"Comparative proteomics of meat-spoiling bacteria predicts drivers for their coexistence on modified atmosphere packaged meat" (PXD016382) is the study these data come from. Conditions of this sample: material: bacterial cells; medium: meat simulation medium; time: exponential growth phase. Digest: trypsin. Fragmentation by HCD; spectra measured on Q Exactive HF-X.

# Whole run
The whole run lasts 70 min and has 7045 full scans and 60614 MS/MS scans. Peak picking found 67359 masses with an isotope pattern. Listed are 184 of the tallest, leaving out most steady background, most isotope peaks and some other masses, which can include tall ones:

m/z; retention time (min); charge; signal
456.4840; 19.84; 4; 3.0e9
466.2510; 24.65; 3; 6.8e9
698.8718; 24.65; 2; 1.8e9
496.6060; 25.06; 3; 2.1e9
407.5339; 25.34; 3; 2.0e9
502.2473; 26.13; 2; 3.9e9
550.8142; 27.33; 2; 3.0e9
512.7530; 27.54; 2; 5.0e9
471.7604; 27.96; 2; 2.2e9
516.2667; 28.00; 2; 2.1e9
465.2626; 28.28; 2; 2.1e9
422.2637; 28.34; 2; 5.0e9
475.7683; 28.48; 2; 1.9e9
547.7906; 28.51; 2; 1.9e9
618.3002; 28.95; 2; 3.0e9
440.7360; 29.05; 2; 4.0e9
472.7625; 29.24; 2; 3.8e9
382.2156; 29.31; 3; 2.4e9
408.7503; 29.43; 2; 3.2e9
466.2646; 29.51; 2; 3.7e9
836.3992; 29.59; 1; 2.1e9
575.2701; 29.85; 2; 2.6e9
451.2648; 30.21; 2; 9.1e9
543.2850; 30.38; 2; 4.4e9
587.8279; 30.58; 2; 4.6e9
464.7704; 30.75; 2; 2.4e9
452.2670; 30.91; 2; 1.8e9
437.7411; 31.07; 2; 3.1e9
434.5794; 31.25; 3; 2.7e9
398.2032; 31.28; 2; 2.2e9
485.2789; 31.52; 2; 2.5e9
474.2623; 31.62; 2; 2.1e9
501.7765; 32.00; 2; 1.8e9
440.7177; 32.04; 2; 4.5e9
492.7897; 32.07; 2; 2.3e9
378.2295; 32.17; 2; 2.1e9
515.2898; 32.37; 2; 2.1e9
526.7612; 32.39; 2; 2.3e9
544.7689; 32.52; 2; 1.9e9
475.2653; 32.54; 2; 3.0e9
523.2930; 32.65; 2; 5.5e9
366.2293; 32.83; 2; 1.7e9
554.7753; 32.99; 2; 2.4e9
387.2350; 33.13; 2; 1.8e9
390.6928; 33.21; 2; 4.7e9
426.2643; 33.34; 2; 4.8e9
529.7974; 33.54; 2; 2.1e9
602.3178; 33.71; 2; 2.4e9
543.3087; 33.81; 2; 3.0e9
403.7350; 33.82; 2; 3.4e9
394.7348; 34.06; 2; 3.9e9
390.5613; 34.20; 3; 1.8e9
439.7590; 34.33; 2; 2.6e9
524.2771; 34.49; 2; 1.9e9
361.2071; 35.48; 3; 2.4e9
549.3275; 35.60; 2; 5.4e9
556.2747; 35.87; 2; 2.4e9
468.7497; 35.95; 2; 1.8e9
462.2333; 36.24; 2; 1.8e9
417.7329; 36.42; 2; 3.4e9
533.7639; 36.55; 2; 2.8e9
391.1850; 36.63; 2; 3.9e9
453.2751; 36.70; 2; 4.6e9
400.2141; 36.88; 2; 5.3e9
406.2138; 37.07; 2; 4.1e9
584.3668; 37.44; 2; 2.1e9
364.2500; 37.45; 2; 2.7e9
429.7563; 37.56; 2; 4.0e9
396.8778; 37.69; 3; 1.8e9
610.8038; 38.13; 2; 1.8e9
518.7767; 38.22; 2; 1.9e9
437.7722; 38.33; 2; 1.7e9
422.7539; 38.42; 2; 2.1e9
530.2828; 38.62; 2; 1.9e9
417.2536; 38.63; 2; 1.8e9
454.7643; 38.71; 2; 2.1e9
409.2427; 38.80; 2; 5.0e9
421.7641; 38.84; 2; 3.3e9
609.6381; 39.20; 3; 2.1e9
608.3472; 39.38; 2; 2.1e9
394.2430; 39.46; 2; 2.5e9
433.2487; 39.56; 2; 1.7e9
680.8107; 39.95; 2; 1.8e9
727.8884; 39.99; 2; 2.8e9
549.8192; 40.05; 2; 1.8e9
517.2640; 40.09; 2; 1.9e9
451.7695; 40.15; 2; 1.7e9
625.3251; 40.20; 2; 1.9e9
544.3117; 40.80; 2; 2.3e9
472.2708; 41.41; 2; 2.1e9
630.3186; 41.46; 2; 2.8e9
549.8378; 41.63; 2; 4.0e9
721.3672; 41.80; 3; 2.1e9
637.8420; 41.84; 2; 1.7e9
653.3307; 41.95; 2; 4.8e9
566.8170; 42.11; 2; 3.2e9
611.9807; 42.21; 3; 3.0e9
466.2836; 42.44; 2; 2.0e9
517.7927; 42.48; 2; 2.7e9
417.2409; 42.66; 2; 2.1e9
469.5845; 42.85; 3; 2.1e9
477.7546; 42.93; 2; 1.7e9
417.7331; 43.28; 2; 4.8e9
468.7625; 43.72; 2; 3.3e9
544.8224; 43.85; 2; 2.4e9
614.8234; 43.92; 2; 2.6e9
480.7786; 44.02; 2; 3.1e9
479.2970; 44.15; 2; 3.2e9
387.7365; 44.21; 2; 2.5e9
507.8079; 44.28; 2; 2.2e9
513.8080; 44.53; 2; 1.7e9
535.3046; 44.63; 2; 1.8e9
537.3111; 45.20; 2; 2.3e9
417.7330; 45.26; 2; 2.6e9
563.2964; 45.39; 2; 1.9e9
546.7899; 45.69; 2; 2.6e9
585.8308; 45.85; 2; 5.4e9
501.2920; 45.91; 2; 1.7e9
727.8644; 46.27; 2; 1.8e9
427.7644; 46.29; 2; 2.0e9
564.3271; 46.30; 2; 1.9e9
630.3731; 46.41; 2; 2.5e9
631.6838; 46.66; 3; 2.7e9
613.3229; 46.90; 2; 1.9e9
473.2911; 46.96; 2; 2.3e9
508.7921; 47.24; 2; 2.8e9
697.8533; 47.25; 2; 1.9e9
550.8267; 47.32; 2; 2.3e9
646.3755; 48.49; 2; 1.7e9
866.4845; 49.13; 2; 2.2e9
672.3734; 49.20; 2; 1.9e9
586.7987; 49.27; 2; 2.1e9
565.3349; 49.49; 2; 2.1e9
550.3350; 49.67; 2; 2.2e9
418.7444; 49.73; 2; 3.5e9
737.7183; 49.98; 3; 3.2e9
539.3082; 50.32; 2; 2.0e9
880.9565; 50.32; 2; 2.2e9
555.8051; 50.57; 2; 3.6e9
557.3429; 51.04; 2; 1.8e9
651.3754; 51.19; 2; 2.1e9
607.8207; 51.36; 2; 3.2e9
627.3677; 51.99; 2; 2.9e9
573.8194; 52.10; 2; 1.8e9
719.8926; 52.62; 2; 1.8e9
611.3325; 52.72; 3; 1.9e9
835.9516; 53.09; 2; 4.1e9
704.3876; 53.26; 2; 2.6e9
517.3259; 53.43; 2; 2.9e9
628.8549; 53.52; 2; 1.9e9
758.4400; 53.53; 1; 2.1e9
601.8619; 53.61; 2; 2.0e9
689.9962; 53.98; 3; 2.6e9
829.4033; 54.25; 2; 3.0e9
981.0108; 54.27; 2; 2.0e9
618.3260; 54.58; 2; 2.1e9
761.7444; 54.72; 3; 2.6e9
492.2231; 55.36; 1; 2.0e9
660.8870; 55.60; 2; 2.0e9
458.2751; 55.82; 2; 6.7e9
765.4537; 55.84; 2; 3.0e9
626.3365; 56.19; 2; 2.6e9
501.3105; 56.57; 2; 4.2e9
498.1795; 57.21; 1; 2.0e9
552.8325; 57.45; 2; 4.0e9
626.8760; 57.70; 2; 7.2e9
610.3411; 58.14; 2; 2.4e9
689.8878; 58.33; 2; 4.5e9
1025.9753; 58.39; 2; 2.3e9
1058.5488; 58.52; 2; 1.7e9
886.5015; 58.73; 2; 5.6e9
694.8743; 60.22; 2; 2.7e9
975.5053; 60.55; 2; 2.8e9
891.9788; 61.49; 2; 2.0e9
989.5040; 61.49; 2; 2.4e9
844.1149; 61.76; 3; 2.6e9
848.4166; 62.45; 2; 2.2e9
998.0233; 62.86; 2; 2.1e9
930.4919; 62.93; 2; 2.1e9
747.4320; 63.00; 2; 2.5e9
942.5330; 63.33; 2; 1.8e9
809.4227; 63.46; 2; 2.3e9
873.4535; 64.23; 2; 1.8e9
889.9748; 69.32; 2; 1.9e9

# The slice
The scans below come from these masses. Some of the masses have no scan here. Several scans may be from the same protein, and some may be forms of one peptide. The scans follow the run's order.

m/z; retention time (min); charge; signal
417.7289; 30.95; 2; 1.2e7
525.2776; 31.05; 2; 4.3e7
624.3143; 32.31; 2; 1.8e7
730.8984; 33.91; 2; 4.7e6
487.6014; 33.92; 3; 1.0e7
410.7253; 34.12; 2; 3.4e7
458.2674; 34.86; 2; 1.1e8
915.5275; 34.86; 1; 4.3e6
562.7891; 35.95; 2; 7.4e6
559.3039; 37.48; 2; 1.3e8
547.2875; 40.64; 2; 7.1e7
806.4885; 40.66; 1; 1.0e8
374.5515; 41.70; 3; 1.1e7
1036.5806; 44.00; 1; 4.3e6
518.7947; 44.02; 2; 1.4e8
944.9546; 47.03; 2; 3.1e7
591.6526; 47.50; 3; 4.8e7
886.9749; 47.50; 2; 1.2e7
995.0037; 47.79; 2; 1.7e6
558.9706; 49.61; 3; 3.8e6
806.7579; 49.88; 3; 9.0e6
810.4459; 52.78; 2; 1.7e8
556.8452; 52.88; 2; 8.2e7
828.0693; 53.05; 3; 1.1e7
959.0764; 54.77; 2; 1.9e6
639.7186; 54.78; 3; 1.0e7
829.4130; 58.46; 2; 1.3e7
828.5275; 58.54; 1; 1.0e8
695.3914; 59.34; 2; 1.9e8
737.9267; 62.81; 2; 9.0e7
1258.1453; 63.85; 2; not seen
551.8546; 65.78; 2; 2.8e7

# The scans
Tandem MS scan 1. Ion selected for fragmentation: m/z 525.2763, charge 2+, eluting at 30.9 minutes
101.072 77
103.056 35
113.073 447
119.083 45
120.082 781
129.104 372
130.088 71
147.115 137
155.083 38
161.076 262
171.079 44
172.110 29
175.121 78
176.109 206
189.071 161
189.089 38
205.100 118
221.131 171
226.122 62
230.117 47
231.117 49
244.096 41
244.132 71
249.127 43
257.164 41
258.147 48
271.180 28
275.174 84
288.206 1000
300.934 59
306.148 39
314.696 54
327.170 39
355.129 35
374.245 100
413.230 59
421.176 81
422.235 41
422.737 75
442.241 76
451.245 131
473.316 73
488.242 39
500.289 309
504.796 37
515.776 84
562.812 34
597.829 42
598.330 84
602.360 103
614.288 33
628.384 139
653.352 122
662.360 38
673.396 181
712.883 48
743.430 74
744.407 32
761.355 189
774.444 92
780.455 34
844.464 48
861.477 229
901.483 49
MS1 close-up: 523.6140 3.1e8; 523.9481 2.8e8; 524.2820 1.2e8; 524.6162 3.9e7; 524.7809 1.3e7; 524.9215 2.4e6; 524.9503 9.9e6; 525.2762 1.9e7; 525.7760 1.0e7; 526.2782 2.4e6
Matches:
1. GMSTAEVVQK | firm
Protein: Glycoside hydrolase family 1 protein (KIJ12_06030, A0A9Q3SXK1)
Fragment annotation: 147.12 y1 +K | 275.17 y2 +Q | 374.25 y3 +V | 473.32 y4 +V | 602.36 y5 +E | 673.40 y6 +A | 774.44 y7 +T | 861.48 y8 +S | 189.07 b2 +GM | 129.10 y1-H2O | 130.09 y1-NH3 | 257.16 y2-H2O | 258.15 y2-NH3 | 422.24 y8-H2O++ | 161.08 a2 | 101.07 immonium Q

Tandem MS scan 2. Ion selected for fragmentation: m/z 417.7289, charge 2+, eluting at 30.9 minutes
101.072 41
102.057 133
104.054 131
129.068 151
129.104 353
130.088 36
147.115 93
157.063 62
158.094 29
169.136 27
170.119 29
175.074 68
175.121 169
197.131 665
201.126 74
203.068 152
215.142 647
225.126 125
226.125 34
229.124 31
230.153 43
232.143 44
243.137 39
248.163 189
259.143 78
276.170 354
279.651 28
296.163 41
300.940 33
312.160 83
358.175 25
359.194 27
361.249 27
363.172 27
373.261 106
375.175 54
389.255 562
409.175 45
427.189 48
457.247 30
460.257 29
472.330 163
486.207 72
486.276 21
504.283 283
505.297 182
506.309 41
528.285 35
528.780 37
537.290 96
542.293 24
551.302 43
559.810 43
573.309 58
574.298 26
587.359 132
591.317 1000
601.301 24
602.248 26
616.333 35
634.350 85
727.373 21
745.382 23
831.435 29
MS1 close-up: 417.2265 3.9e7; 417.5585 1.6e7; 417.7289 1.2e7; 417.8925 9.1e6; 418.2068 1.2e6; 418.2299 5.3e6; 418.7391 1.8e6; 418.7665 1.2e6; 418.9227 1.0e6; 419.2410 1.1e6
Matches: no confident match

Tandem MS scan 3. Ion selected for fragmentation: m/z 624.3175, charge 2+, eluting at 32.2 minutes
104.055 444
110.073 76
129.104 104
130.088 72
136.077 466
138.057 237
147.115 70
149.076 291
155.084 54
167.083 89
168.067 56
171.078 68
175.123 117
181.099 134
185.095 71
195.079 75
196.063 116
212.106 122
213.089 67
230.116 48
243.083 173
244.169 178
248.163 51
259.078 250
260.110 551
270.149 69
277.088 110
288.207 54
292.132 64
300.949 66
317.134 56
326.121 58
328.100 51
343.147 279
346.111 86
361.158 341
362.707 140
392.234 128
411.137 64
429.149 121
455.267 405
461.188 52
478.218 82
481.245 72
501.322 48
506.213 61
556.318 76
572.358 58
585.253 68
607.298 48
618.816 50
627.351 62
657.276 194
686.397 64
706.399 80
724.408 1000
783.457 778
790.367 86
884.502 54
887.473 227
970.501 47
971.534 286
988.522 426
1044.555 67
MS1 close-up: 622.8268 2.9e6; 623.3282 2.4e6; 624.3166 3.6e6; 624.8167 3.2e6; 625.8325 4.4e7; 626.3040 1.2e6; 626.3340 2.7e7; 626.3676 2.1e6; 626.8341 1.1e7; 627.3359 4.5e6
Matches:
1. MQTYPATPNPK | firm
Protein: Glycoside hydrolase family 1 protein (KIJ12_06030, A0A9Q3SXK1)
Fragment annotation: 147.12 y1 +K | 244.17 y2 +P | 455.27 y4 +PN | 556.32 y5 +T | 627.35 y6 +A | 724.41 y7 +P | 362.71 y7++ | 887.47 y8 +Y | 988.52 y9 +T | 260.11 b2 +MQ | 361.16 b3 +T | 129.10 y1-H2O | 130.09 y1-NH3 | 270.15 y5-NH3++ | 706.40 y7-H2O | 243.08 b2-NH3 | 343.15 b3-H2O | 506.21 b4-H2O | 212.11 internal-PN | 230.12 internal-QT | 481.25 internal-PATPN | 104.06 immonium M | 136.08 immonium Y

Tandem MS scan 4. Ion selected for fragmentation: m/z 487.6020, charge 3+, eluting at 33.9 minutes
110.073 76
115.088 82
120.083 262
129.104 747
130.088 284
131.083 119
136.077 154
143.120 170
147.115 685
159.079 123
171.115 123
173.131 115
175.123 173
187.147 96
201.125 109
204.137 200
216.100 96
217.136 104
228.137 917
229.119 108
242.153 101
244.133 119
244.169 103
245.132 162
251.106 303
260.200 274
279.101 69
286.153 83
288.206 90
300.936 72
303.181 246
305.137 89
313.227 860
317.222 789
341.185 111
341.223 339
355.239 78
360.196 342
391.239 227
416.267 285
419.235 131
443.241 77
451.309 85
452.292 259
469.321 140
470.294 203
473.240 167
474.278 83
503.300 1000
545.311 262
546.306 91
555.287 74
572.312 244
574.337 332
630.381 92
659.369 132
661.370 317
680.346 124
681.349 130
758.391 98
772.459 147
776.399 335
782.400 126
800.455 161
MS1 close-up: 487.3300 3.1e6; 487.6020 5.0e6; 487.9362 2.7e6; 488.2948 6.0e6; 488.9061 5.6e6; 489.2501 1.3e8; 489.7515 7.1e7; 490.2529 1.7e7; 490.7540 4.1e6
Matches:
1. TNKEVLDSASLQR | firm
Protein: Bifunctional protein PyrR (pyrR, A0A9Q3SWQ8)
Fragment annotation: 175.12 y1 +R | 303.18 y2 +Q | 416.27 y3 +L | 503.30 y4 +S | 574.34 y5 +A | 661.37 y6 +S | 776.40 y7 +D | 216.10 b2 +TN | 473.24 b4 +KE | 572.31 b5 +V | 286.15 y2-NH3 | 758.39 y7-H2O | 555.29 b5-NH3

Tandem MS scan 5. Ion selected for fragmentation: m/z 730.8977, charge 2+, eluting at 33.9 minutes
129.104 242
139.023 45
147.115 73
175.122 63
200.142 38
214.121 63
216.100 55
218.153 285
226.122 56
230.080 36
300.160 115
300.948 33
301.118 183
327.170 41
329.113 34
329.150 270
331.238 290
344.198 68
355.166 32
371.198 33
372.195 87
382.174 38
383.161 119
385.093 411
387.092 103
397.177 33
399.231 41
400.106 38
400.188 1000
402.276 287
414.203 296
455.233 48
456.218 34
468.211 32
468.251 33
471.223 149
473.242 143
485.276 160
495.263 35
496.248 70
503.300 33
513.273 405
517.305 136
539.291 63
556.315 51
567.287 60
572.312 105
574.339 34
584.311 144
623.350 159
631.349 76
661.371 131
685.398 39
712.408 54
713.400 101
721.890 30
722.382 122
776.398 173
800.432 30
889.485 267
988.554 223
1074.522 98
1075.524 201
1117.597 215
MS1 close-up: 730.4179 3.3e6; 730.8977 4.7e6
The same neutral mass as scan 4, in a different charge state and at about the same time. The peaks in common include scan 4's b2, b4, b5, y1, y4, y5, y6 and y7.
Matches:
1. TNKEVLDSASLQR | firm
Protein: Bifunctional protein PyrR (pyrR, A0A9Q3SWQ8)
Fragment annotation: 175.12 y1 +R | 503.30 y4 +SLQ | 574.34 y5 +A | 661.37 y6 +S | 776.40 y7 +D | 889.49 y8 +L | 988.55 y9 +V | 1117.60 y10 +E | 623.35 y11++ +K | 216.10 b2 +TN | 344.20 b3 +K | 473.24 b4 +E | 572.31 b5 +V | 685.40 b6 +L | 800.43 b7 +D | 327.17 b3-NH3 | 455.23 b4-H2O | 456.22 b4-NH3 | 721.89 parent-H2O++ | 722.38 parent-NH3++ | 372.20 internal-NKE

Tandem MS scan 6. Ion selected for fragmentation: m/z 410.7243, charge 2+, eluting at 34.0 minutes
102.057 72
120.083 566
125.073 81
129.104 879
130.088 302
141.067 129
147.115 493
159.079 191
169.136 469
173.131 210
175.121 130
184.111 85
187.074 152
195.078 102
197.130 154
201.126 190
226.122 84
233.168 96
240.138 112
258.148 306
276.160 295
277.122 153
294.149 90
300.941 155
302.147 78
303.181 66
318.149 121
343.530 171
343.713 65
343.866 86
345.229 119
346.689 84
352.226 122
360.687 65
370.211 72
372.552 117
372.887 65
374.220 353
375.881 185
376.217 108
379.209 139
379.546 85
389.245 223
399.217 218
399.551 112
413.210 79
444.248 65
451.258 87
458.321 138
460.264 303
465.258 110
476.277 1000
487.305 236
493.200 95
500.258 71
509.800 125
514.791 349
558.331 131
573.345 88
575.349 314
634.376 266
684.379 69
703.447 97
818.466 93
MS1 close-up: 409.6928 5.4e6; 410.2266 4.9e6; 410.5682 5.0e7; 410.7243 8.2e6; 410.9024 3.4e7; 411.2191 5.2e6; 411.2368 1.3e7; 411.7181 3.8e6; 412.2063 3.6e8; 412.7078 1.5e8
Matches:
1. GEFLAQR | firm
Protein: Bifunctional protein PyrR (pyrR, A0A9Q3SWQ8)
Fragment annotation: 175.12 y1 +R | 303.18 y2 +Q | 374.22 y3 +A | 487.31 y4 +L | 634.38 y5 +F | 187.07 b2 +GE | 500.26 b5-H2O | 159.08 a2 | 102.06 immonium E | 120.08 immonium F
Likely also present: NPVTDKVSLEK/3 at m/z 410.57, with 147.12 y1 | 276.16 y2 | 389.25 y3 | 476.28 y4 | 575.35 y5 | 703.45 y6

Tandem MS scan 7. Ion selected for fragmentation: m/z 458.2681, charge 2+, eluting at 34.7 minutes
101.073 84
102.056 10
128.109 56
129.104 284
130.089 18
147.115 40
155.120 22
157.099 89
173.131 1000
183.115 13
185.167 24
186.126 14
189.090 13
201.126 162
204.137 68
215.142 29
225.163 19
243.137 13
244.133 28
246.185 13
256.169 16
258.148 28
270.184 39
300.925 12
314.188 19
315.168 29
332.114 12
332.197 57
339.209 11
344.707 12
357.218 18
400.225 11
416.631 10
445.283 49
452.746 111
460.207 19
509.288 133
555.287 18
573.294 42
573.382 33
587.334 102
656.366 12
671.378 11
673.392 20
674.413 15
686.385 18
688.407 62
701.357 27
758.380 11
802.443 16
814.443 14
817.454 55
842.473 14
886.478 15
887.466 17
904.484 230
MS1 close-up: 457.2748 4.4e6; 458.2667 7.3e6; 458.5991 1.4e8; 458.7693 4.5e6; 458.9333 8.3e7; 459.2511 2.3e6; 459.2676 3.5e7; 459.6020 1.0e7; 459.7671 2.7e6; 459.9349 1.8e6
Matches:
1. LEQLEGVK | good
Protein: Bifunctional protein PyrR (pyrR, A0A9Q3SWQ8)
Fragment annotation: 147.12 y1 +K | 246.19 y2 +V | 673.39 y6 | 802.44 y7 +E | 243.14 b2 +LE | 129.10 y1-H2O | 130.09 y1-NH3 | 656.37 y6-NH3 | 215.14 a2 | 101.07 immonium Q | 102.06 immonium E
Likely also present: TVGVISEDKIQGK/3 at m/z 458.60, with 201.13 b2 | 204.14 y2 | 258.15 b3 | 332.20 y3 | 357.22 b4 | 445.28 y4 | 573.38 y5 | 686.39 b7 | 688.41 y6 | 817.45 y7 | 904.48 y8

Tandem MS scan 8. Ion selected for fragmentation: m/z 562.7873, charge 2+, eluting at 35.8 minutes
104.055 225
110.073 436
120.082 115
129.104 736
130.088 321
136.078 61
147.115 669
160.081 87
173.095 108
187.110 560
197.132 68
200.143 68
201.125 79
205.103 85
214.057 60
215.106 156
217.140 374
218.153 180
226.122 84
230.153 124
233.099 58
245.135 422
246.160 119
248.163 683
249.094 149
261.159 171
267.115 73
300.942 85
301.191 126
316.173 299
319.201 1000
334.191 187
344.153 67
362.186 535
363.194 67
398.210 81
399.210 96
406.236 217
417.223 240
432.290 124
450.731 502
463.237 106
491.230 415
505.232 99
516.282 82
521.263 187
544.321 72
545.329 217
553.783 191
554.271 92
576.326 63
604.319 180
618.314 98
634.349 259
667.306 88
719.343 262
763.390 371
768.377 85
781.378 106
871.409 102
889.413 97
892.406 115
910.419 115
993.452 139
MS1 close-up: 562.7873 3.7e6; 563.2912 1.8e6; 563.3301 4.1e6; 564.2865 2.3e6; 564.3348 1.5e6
Matches:
1. [-17.0265]-QLHEIDSTAK | good
Protein: Glycoside hydrolase family 1 protein (KIJ12_06030, A0A9Q3SXK1)
Fragment annotation: 147.12 y1 +K | 218.15 y2 +A | 319.20 y3 +T | 406.24 y4 +S | 521.26 y5 +D | 634.35 y6 +I | 763.39 y7 +E | 450.73 y8++ +H | 362.19 b3 +[-17.0265]-QLH | 491.23 b4 +E | 604.32 b5 +I | 719.34 b6 +D | 129.10 y1-H2O | 130.09 y1-NH3 | 200.14 y2-H2O | 201.13 y2-NH3 | 301.19 y3-H2O | 889.41 b8-H2O | 197.13 a2 | 334.19 a3 | 463.24 a4 | 553.78 parent-H2O++ | 554.27 parent-NH3++ | 173.10 internal-TA | 110.07 immonium H

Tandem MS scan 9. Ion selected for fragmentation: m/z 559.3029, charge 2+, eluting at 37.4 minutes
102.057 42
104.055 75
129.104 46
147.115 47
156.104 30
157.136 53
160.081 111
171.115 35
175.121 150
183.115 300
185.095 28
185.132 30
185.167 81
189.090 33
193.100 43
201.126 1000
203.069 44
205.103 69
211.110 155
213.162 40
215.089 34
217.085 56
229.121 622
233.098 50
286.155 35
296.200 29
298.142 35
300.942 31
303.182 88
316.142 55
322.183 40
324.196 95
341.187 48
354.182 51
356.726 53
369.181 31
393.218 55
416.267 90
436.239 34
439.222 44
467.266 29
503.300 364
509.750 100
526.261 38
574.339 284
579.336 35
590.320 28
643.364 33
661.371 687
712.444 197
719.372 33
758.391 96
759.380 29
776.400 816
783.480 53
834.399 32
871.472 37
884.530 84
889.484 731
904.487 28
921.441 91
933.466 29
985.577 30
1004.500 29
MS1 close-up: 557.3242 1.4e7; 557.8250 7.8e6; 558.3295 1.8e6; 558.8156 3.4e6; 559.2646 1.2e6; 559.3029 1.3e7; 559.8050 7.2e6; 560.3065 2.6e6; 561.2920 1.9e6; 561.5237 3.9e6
Relative to scan 5, the neutral mass is about 343.19 Da lighter. Recurring here: scan 5's y1, y4, y5, y6, y7 and y8. Shifted by that mass: that scan's b5 to 229.12 (b2 here).
Matches:
1. EVLDSASLQR | firm
Protein: Bifunctional protein PyrR (pyrR, A0A9Q3SWQ8)
Fragment annotation: 175.12 y1 +R | 303.18 y2 +Q | 416.27 y3 +L | 503.30 y4 +S | 574.34 y5 +A | 661.37 y6 +S | 776.40 y7 +D | 889.48 y8 +L | 229.12 b2 +EV | 286.16 y2-NH3 | 643.36 y6-H2O | 322.18 y6-H2O++ | 758.39 y7-H2O | 759.38 y7-NH3 | 871.47 y8-H2O | 436.24 y8-H2O++ | 211.11 b2-H2O | 324.20 b3-H2O | 439.22 b4-H2O | 526.26 b5-H2O | 102.06 a1 | 201.13 a2 | 185.17 internal-VL-CO | 203.07 internal-DS | 213.16 internal-VL
Likely also present: MTTAPQQLVK/2 at m/z 558.82, with 147.12 y1 | 233.10 b2 | 712.44 y6 | 783.48 y7 | 884.53 y8 | 985.58 y9

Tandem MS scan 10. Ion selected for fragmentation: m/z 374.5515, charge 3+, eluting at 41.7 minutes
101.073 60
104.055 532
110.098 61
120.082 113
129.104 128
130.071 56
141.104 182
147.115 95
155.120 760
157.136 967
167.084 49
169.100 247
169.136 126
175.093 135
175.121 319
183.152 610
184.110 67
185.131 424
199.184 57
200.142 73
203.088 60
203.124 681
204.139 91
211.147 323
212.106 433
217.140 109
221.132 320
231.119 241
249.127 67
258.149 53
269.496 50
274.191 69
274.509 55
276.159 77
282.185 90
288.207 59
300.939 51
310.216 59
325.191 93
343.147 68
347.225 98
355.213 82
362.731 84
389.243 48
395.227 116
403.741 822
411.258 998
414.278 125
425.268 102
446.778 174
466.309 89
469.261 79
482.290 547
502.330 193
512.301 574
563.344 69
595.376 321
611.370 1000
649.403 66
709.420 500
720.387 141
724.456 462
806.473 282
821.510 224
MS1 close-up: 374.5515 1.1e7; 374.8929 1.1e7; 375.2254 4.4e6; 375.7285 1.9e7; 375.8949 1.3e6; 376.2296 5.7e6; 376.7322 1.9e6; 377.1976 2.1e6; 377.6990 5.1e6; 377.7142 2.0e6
Matches:
1. ALMPNIAHVR | firm
Protein: a variant or close relative of P-type Cu(+) transporter (C122C_1029, A0ABP2B5E5)
Fragment annotation: 175.12 y1 +R | 274.19 y2 +V | 482.29 y4 +AH | 595.38 y5 +I | 709.42 y6 +N | 355.21 y6++ | 806.47 y7 +P | 403.74 y7++ | 269.50 y7+++ | 469.26 y8++ +M | 185.13 b2 +AL | 395.23 y7-NH3++ | 157.14 a2 | 325.19 internal-PNI | 343.15 internal-MPN | 104.06 immonium M
Likely also present: VMAPIVSHLR/3 at m/z 374.89, with 231.12 b2 | 288.21 y2 | 425.27 y3 | 512.30 b5 | 611.37 b6 | 724.46 y6 | 821.51 y7

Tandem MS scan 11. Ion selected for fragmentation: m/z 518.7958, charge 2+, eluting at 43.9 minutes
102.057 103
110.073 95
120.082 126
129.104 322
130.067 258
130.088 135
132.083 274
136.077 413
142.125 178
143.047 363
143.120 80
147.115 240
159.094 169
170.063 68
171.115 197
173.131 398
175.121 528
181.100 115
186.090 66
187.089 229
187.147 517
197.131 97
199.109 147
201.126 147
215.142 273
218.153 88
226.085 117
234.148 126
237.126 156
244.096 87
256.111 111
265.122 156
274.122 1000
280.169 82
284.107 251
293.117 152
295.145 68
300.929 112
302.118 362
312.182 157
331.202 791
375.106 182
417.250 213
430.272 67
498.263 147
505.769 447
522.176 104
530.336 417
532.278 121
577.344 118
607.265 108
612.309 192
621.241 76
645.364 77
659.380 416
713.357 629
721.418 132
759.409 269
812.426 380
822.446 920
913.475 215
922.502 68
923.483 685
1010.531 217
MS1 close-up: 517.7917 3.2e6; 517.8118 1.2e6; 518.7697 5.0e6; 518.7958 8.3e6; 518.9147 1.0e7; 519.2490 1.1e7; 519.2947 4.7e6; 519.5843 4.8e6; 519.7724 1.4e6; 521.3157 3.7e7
Matches:
1. ITYEIIER | firm
Protein: Bifunctional protein PyrR (pyrR, A0A9Q3SWQ8)
Fragment annotation: 175.12 y1 +R | 417.25 y3 +IE | 530.34 y4 +I | 659.38 y5 +E | 822.45 y6 +Y | 215.14 b2 +IT | 197.13 b2-H2O | 187.15 a2 | 102.06 immonium E | 136.08 immonium Y
Likely also present: DWENPTVTNWHR/3 at m/z 518.91, with 302.12 b2 | 312.18 y2 | 498.26 y3 | 612.31 y4 | 713.36 y5 | 812.43 y6 | 913.48 y7 | 1010.53 y8

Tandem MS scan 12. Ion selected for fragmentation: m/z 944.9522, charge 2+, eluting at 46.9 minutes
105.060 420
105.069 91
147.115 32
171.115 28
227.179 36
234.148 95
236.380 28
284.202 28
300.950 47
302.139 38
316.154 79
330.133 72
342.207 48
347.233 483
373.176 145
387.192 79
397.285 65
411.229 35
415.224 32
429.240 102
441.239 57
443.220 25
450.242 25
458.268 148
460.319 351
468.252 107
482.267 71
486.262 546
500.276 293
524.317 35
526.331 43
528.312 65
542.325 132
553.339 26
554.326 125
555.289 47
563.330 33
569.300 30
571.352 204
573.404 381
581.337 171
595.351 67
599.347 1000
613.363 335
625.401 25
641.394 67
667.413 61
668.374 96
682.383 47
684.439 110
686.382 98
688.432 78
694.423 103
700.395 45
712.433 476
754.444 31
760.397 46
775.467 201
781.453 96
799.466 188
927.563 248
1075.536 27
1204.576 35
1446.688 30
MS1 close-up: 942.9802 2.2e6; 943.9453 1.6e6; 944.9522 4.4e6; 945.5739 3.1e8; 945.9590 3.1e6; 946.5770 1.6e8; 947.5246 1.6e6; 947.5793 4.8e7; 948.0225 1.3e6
Matches:
1. DDVLNQEDSLGLNEAEK | good
Protein: Bifunctional protein PyrR (pyrR, A0A9Q3SWQ8)
Fragment annotation: 147.12 y1 +K | 760.40 y7 | 1075.54 y10 +DSL | 1204.58 y11 +E | 1446.69 y13 +NQ | 330.13 b3 +DDV | 443.22 b4 +L | 302.14 a3 | 415.22 a4

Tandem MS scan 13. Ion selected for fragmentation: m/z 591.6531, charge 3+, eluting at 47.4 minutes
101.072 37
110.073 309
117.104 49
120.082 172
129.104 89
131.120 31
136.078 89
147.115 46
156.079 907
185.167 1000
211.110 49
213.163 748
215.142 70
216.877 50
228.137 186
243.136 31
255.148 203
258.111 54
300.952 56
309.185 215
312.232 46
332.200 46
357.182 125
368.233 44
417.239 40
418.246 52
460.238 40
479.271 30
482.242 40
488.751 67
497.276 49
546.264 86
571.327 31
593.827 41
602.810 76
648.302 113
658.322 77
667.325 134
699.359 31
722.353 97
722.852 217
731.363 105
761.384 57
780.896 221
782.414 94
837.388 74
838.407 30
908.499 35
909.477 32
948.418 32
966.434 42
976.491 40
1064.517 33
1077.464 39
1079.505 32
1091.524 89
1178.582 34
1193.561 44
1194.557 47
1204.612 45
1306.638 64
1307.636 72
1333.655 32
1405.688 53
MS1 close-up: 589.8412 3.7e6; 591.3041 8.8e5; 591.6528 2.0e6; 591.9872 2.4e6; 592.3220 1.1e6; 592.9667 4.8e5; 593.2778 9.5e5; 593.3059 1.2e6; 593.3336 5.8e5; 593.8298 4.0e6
Matches:
1. VLVQEIDGHDAVEIVH | firm
Protein: Bifunctional protein PyrR (pyrR, A0A9Q3SWQ8)
Fragment annotation: 156.08 y1 +H | 255.15 y2 +V | 368.23 y3 +I | 497.28 y4 +E | 782.41 y7 +DAV | 460.24 y8++ +H | 976.49 y9 +G | 488.75 y9++ | 1091.52 y10 +D | 546.26 y10++ | 1204.61 y11 +I | 602.81 y11++ | 1333.66 y12 +E | 667.33 y12++ | 731.36 y13++ +Q | 780.90 y14++ +V | 213.16 b2 +VL | 312.23 b3 +V | 479.27 y4-H2O | 658.32 y12-H2O++ | 722.35 y13-H2O++ | 722.85 y13-NH3++ | 185.17 a2 | 215.14 internal-EI-CO | 228.14 internal-VQ | 243.14 internal-EI | 258.11 internal-QE | 357.18 internal-VQE | 101.07 immonium Q | 110.07 immonium H

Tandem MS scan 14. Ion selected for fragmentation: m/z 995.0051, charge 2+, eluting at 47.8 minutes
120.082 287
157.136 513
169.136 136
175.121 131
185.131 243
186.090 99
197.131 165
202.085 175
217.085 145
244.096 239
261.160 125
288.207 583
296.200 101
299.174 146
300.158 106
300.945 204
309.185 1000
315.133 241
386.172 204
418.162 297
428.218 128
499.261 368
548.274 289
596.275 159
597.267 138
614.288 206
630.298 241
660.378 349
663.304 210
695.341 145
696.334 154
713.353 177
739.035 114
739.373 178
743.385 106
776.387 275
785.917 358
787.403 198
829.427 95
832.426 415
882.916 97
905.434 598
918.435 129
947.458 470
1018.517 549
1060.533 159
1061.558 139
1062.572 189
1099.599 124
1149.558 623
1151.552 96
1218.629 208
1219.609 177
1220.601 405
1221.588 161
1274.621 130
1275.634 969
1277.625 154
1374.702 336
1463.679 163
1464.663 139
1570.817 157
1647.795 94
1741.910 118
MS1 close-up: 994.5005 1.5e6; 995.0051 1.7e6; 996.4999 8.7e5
Matches:
1. SENSPVVGGTINGN[+0.9840]GSLDLR selected as M+2 | fair
Protein: P-type Cu(+) transporter (C122C_1029, A0ABP2B5E5), if the peptide is right
Fragment annotation: 175.12 y1 +R | 288.21 y2 +L | 660.38 y6 | 832.43 y8 +GN[+0.9840] | 217.09 b2 +SE | 418.16 b4 +NS | 614.29 b6 +PV | 713.35 b7 +V | 596.28 b6-H2O | 597.27 b6-NH3 | 695.34 b7-H2O | 696.33 b7-NH3

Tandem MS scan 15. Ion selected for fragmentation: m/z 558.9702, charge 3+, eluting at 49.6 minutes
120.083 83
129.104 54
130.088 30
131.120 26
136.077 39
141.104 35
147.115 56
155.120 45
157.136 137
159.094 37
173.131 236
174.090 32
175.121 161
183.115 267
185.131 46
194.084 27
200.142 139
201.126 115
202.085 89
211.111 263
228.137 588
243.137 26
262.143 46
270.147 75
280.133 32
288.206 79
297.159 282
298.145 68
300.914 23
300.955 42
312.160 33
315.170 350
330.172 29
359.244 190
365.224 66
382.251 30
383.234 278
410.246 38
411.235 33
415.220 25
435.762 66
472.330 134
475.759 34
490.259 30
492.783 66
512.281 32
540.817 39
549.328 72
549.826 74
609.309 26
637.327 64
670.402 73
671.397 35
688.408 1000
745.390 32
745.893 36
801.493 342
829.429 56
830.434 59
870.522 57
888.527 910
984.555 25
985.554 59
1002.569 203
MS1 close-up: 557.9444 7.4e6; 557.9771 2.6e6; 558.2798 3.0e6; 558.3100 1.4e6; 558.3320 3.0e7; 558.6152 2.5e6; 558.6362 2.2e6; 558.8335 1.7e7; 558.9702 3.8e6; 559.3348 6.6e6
Matches:
1. ALTTANHLQFALMDK selected as M+1 | speculative
Protein: P-type Cu(+) transporter (C122C_1029, A0ABP2B5E5), if the peptide is right
Fragment annotation: 147.12 y1 +K | 262.14 y2 +D | 745.39 y13++ | 185.13 b2 +AL | 475.76 b9++ | 129.10 y1-H2O | 130.09 y1-NH3 | 157.14 a2 | 120.08 immonium F | 745.89 y13++ iso1

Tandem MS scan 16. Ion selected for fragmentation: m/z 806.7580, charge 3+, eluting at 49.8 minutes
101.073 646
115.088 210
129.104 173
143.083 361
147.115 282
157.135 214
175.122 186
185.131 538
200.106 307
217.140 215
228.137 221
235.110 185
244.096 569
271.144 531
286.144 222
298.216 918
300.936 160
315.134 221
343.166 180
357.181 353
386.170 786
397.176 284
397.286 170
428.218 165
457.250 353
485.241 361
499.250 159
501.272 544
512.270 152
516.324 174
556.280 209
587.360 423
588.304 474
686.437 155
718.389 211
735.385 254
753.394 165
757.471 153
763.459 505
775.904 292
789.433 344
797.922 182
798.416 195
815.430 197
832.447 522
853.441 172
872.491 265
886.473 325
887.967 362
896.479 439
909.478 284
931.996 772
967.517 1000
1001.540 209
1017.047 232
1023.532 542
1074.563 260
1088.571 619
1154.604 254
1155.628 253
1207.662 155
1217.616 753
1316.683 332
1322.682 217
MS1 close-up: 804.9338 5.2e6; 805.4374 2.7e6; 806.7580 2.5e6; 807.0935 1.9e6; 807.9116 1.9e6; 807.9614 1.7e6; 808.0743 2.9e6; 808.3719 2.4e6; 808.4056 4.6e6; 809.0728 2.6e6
Matches:
1. AAQDVAAQLDIDAIHAQVSPQEK | firm
Protein: P-type Cu(+) transporter (C122C_1029, A0ABP2B5E5)
Fragment annotation: 147.12 y1 +K | 501.27 y4 +PQE | 588.30 y5 +S | 815.43 y7 +QV | 886.47 y8 +A | 1023.53 y9 +H | 512.27 y9++ | 1207.66 y11 +AI | 1322.68 y12 +D | 718.39 y13++ +I | 775.90 y14++ +D | 832.45 y15++ +L | 896.48 y16++ +Q | 932.00 y17++ +A | 967.52 y18++ +A | 1017.05 y19++ +V | 1074.56 y20++ +D | 143.08 b2 +AA | 271.14 b3 +Q | 386.17 b4 +D | 485.24 b5 +V | 556.28 b6 +A | 129.10 y1-H2O | 286.14 y5-NH3++ | 798.42 y7-NH3 | 887.97 y16-NH3++ | 115.09 a2 | 157.14 internal-AI-CO | 185.13 internal-AI | 200.11 internal-AQ | 228.14 internal-QV | 244.10 internal-QD | 315.13 internal-AQD | 343.17 internal-QDV | 357.18 internal-QLD | 428.22 internal-AQLD | 101.07 immonium Q

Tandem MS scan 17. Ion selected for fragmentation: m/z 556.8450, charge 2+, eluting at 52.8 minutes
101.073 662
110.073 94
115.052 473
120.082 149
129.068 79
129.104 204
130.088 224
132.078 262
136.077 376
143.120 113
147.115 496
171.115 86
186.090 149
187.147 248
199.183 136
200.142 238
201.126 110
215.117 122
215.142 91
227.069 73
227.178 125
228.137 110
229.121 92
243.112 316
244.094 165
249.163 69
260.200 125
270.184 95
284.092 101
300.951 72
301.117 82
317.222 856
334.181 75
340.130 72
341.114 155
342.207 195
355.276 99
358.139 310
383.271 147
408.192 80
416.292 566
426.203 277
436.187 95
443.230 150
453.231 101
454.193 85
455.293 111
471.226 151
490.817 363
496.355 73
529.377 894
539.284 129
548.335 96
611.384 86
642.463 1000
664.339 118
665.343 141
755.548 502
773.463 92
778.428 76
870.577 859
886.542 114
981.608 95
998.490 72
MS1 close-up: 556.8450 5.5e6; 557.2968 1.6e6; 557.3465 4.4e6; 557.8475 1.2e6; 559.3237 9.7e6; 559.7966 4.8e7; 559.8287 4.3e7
Matches:
1. GGQDLILVGIK | firm
Protein: Bifunctional protein PyrR (pyrR, A0A9Q3SWQ8)
Fragment annotation: 147.12 y1 +K | 260.20 y2 +I | 317.22 y3 +G | 416.29 y4 +V | 529.38 y5 +L | 642.46 y6 +I | 755.55 y7 +L | 870.58 y8 +D | 115.05 b2 +GG | 243.11 b3 +Q | 358.14 b4 +D | 471.23 b5 +L | 129.10 y1-H2O | 130.09 y1-NH3 | 981.61 y9-NH3 | 490.82 y9-H2O++ | 340.13 b4-H2O | 341.11 b4-NH3 | 215.12 a3 | 443.23 a5 | 548.34 parent-NH3++ | 143.12 internal-GI-CO | 171.12 internal-GI | 186.09 internal-GQ | 199.18 internal-LI-CO | 201.13 internal-DL-CO | 227.18 internal-LI | 229.12 internal-DL | 244.09 internal-QD | 270.18 internal-LVG | 301.12 internal-GQD | 342.21 internal-DLI | 383.27 internal-ILVG | 455.29 internal-DLIL | 101.07 immonium Q

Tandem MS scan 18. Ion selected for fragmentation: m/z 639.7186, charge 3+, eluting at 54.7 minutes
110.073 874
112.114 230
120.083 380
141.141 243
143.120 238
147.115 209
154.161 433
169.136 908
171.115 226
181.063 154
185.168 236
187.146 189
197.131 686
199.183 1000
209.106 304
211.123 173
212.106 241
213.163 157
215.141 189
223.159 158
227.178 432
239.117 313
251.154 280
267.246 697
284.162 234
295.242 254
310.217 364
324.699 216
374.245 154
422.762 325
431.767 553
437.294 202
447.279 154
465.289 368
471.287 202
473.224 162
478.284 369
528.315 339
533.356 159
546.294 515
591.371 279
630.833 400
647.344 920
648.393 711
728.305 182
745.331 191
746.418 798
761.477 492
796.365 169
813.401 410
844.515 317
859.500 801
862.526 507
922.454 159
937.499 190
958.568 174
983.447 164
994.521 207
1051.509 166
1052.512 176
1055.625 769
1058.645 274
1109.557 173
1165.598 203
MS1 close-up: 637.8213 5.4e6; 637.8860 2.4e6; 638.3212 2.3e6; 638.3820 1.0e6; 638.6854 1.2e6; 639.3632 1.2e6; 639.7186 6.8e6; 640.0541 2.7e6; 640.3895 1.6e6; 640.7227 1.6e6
Matches:
1. HLVQLGITPVLVTGDNIK | firm
Protein: P-type Cu(+) transporter (C122C_1029, A0ABP2B5E5)
Fragment annotation: 147.12 y1 +K | 374.25 y3 +NI | 546.29 y5 +GD | 647.34 y6 +T | 746.42 y7 +V | 859.50 y8 +L | 958.57 y9 +V | 1055.63 y10 +P | 528.32 y10++ | 251.15 b2 +HL | 478.28 b4 +VQ | 591.37 b5 +L | 648.39 b6 +G | 324.70 b6++ | 761.48 b7 +I | 862.53 b8 +T | 431.77 b8++ | 1058.65 b10 +PV | 844.52 b8-H2O | 422.76 b8-H2O++ | 471.29 b9-H2O++ | 223.16 a2 | 143.12 internal-LG-CO | 169.14 internal-PV-CO | 171.12 internal-LG | 185.17 internal-LV-CO | 187.15 internal-IT-CO | 197.13 internal-PV | 213.16 internal-LV | 215.14 internal-IT | 310.22 internal-PVL | 110.07 immonium H

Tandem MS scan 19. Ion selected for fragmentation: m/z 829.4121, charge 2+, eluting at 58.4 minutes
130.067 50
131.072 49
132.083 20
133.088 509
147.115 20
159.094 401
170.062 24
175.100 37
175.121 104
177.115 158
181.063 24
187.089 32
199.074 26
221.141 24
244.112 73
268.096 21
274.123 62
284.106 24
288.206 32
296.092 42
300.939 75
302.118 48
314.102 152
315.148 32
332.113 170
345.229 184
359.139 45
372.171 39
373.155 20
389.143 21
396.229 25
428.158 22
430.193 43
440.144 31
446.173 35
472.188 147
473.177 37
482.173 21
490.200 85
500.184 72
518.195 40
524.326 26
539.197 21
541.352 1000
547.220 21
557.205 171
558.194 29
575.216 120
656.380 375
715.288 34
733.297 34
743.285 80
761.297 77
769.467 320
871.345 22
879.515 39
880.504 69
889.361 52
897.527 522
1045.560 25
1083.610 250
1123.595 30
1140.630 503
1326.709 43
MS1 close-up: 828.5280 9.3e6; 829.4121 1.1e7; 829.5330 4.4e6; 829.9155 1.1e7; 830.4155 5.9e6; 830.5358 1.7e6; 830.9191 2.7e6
Matches:
1. ESDWGWQIDPVGLR | firm
Protein: Glycoside hydrolase family 1 protein (KIJ12_06030, A0A9Q3SXK1)
Fragment annotation: 175.12 y1 +R | 288.21 y2 +L | 345.23 y3 +G | 541.35 y5 +PV | 656.38 y6 +D | 769.47 y7 +I | 897.53 y8 +Q | 1083.61 y9 +W | 1140.63 y10 +G | 1326.71 y11 +W | 332.11 b3 +ESD | 518.20 b4 +W | 575.22 b5 +G | 761.30 b6 +W | 889.36 b7 +Q | 524.33 y5-NH3 | 879.52 y8-H2O | 880.50 y8-NH3 | 1123.60 y10-NH3 | 199.07 b2-H2O | 314.10 b3-H2O | 500.18 b4-H2O | 557.21 b5-H2O | 743.29 b6-H2O | 871.35 b7-H2O | 490.20 a4 | 547.22 a5 | 244.11 internal-WG | 274.12 internal-DW-CO | 302.12 internal-DW | 315.15 internal-WQ | 359.14 internal-DWG | 372.17 internal-GWQ | 430.19 internal-WGW | 446.17 internal-SDWG | 159.09 immonium W

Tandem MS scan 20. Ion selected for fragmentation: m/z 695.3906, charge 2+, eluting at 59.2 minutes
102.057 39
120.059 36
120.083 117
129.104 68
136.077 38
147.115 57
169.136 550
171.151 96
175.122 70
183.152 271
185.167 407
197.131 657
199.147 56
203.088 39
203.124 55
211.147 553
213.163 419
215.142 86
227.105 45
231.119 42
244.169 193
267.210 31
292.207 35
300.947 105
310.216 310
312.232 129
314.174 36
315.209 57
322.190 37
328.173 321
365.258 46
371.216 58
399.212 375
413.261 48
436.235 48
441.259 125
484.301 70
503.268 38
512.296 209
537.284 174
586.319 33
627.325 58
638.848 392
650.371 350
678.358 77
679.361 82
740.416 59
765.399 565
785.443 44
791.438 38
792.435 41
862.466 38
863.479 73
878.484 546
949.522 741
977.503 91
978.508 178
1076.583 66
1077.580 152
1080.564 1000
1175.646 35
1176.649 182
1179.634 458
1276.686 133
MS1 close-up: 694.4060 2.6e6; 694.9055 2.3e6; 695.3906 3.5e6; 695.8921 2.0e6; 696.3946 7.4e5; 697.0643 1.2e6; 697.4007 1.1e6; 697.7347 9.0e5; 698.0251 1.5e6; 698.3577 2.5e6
Matches:
1. IPVMAIDITNFR | firm
Protein: Bifunctional protein PyrR (pyrR, A0A9Q3SWQ8)
Fragment annotation: 175.12 y1 +R | 322.19 y2 +F | 436.24 y3 +N | 537.28 y4 +T | 650.37 y5 +I | 765.40 y6 +D | 878.48 y7 +I | 949.52 y8 +A | 1080.56 y9 +M | 1179.63 y10 +V | 1276.69 y11 +P | 638.85 y11++ | 211.15 b2 +IP | 310.22 b3 +V | 441.26 b4 +M | 512.30 b5 +A | 740.42 b7 +ID | 292.21 b3-H2O | 183.15 a2 | 413.26 a4 | 484.30 a5 | 169.14 internal-PV-CO | 197.13 internal-PV | 203.09 internal-MA | 203.12 internal-VM-CO | 215.14 internal-IT | 231.12 internal-VM | 328.17 internal-PVM | 399.21 internal-PVMA | 627.33 internal-PVMAID | 120.08 immonium F
Likely also present: LVVVDALSFEAPK/2 at m/z 694.41, with 147.12 y1 | 213.16 b2 | 244.17 y2 | 312.23 b3 | 315.21 y3 | 678.36 y6 | 791.44 y7 | 977.50 y9 | 1076.58 y10 | 1175.65 y11

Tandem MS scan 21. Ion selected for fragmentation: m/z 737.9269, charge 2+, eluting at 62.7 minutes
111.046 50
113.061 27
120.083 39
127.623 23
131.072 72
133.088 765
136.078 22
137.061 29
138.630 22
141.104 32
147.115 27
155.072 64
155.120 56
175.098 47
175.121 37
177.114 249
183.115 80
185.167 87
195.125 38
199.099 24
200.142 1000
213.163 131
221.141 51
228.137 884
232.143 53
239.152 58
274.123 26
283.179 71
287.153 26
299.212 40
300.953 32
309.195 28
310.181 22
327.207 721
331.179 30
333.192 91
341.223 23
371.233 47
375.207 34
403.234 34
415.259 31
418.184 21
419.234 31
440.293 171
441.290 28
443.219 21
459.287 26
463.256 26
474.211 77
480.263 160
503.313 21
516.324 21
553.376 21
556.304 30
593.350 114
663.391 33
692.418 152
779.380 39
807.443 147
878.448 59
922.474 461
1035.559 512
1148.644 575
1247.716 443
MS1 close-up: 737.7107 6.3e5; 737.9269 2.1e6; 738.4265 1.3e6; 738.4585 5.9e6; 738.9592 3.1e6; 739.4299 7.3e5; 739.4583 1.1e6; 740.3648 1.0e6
Matches:
1. NIVLIDDVLFTGR | firm
Protein: Bifunctional protein PyrR (pyrR, A0A9Q3SWQ8)
Fragment annotation: 175.12 y1 +R | 232.14 y2 +G | 333.19 y3 +T | 480.26 y4 +F | 593.35 y5 +L | 692.42 y6 +V | 807.44 y7 +D | 922.47 y8 +D | 1035.56 y9 +I | 1148.64 y10 +L | 1247.72 y11 +V | 228.14 b2 +NI | 327.21 b3 +V | 440.29 b4 +L | 553.38 b5 +I | 309.20 b3-H2O | 310.18 b3-NH3 | 200.14 a2 | 299.21 a3 | 185.17 internal-IV-CO | 213.16 internal-IV | 419.23 internal-LFTG | 443.22 internal-IDDV | 120.08 immonium F

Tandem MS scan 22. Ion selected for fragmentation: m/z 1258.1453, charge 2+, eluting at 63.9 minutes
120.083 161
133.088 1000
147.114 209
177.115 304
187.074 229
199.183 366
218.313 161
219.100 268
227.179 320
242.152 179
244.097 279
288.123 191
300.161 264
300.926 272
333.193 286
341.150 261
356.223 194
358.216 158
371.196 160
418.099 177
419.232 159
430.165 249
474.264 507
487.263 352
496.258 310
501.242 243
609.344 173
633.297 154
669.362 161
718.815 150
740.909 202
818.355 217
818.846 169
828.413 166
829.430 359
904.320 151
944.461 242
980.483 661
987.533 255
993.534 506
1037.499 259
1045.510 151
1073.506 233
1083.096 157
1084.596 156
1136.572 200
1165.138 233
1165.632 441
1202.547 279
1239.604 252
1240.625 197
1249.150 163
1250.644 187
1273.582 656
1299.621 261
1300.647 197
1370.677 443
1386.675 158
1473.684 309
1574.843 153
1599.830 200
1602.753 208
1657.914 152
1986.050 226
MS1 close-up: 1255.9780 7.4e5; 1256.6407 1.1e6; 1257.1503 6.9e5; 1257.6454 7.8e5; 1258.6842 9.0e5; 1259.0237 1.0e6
Matches: not identified

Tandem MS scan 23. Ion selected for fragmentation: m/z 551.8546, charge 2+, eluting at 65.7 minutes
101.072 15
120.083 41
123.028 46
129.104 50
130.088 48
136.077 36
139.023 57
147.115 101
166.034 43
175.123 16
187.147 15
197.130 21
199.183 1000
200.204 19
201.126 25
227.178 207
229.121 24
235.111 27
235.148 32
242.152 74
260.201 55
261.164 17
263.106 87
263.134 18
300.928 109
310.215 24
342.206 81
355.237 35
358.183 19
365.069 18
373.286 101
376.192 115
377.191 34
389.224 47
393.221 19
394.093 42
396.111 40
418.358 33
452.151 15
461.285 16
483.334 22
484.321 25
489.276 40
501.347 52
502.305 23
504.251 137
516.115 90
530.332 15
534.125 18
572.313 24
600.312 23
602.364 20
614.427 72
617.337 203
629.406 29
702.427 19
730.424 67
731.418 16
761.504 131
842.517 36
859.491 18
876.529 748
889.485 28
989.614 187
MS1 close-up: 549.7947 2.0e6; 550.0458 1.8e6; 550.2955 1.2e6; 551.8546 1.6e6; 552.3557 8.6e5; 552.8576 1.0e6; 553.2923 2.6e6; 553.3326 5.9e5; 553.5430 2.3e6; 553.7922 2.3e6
Matches:
1. IIDFLQLIK | firm
Protein: P-type Cu(+) transporter (C122C_1029, A0ABP2B5E5)
Fragment annotation: 147.12 y1 +K | 260.20 y2 +I | 373.29 y3 +L | 501.35 y4 +Q | 614.43 y5 +L | 761.50 y6 +F | 876.53 y7 +D | 989.61 y8 +I | 227.18 b2 +II | 342.21 b3 +D | 489.28 b4 +F | 602.36 b5 +L | 730.42 b6 +Q | 129.10 y1-H2O | 130.09 y1-NH3 | 483.33 y4-H2O | 484.32 y4-NH3 | 199.18 a2 | 461.29 a4 | 702.43 a6 | 201.13 internal-ID-CO | 229.12 internal-ID | 235.11 internal-DF-CO | 242.15 internal-LQ | 261.16 internal-FL | 263.11 internal-DF | 355.24 internal-LQL | 376.19 internal-IDF | 389.22 internal-FLQ | 504.25 internal-DFLQ | 101.07 immonium Q | 120.08 immonium F

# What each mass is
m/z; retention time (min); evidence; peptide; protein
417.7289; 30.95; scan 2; not assigned; -
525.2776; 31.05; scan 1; GMSTAEVVQK; Glycoside hydrolase family 1 protein (A0A9Q3SXK1)
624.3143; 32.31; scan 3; MQTYPATPNPK; Glycoside hydrolase family 1 protein (A0A9Q3SXK1)
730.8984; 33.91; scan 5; TNKEVLDSASLQR; pyrR
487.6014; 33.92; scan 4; TNKEVLDSASLQR; pyrR
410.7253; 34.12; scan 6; GEFLAQR; pyrR
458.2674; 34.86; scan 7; LEQLEGVK; pyrR
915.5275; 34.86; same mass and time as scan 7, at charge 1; LEQLEGVK; pyrR
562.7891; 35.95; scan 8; [-17.0265]-QLHEIDSTAK; Glycoside hydrolase family 1 protein (A0A9Q3SXK1)
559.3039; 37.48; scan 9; EVLDSASLQR; pyrR
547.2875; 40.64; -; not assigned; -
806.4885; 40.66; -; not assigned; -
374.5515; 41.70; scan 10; ALMPNIAHVR; a variant or close relative of P-type Cu(+) transporter (A0ABP2B5E5)
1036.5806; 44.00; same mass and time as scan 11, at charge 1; ITYEIIER; pyrR
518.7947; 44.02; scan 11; ITYEIIER; pyrR
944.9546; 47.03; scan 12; DDVLNQEDSLGLNEAEK; pyrR
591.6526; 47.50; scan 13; VLVQEIDGHDAVEIVH; pyrR
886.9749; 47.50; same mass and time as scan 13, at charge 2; VLVQEIDGHDAVEIVH; pyrR
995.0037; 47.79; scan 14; SENSPVVGGTINGN[+0.9840]GSLDLR selected as M+2 (uncertain); P-type Cu(+) transporter (A0ABP2B5E5), if the peptide is right
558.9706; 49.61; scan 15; ALTTANHLQFALMDK selected as M+1 (only a guess); P-type Cu(+) transporter (A0ABP2B5E5), if the peptide is right
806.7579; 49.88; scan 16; AAQDVAAQLDIDAIHAQVSPQEK; P-type Cu(+) transporter (A0ABP2B5E5)
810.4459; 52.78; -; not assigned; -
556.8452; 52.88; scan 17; GGQDLILVGIK; pyrR
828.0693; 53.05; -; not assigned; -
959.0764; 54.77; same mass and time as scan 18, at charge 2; HLVQLGITPVLVTGDNIK; P-type Cu(+) transporter (A0ABP2B5E5)
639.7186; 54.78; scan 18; HLVQLGITPVLVTGDNIK; P-type Cu(+) transporter (A0ABP2B5E5)
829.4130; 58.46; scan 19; ESDWGWQIDPVGLR; Glycoside hydrolase family 1 protein (A0A9Q3SXK1)
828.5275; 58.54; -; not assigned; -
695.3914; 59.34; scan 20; IPVMAIDITNFR; pyrR
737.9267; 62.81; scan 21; NIVLIDDVLFTGR; pyrR
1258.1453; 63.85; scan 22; not assigned; -
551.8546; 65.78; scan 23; IIDFLQLIK; P-type Cu(+) transporter (A0ABP2B5E5)

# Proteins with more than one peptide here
- Scans 1, 3, 8 and 19: 4 peptides of Glycoside hydrolase family 1 protein (KIJ12_06030, A0A9Q3SXK1). These scans cover residues 35-44, 236-245, 253-263 and 353-366 of its 484 residues.
- Scans 4, 5, 6, 7, 9, 11, 12, 13, 17, 20 and 21: 10 peptides of Bifunctional protein PyrR (pyrR, A0A9Q3SWQ8). These scans cover residues 2-14, 19-26, 29-39, 42-48, 53-89, 96-108 and 160-175 of its 175 residues.
- Scans 10, 16, 18 and 23: 4 peptides of P-type Cu(+) transporter (C122C_1029, A0ABP2B5E5) or of its close relatives. Scans 14 and 15 may belong here too.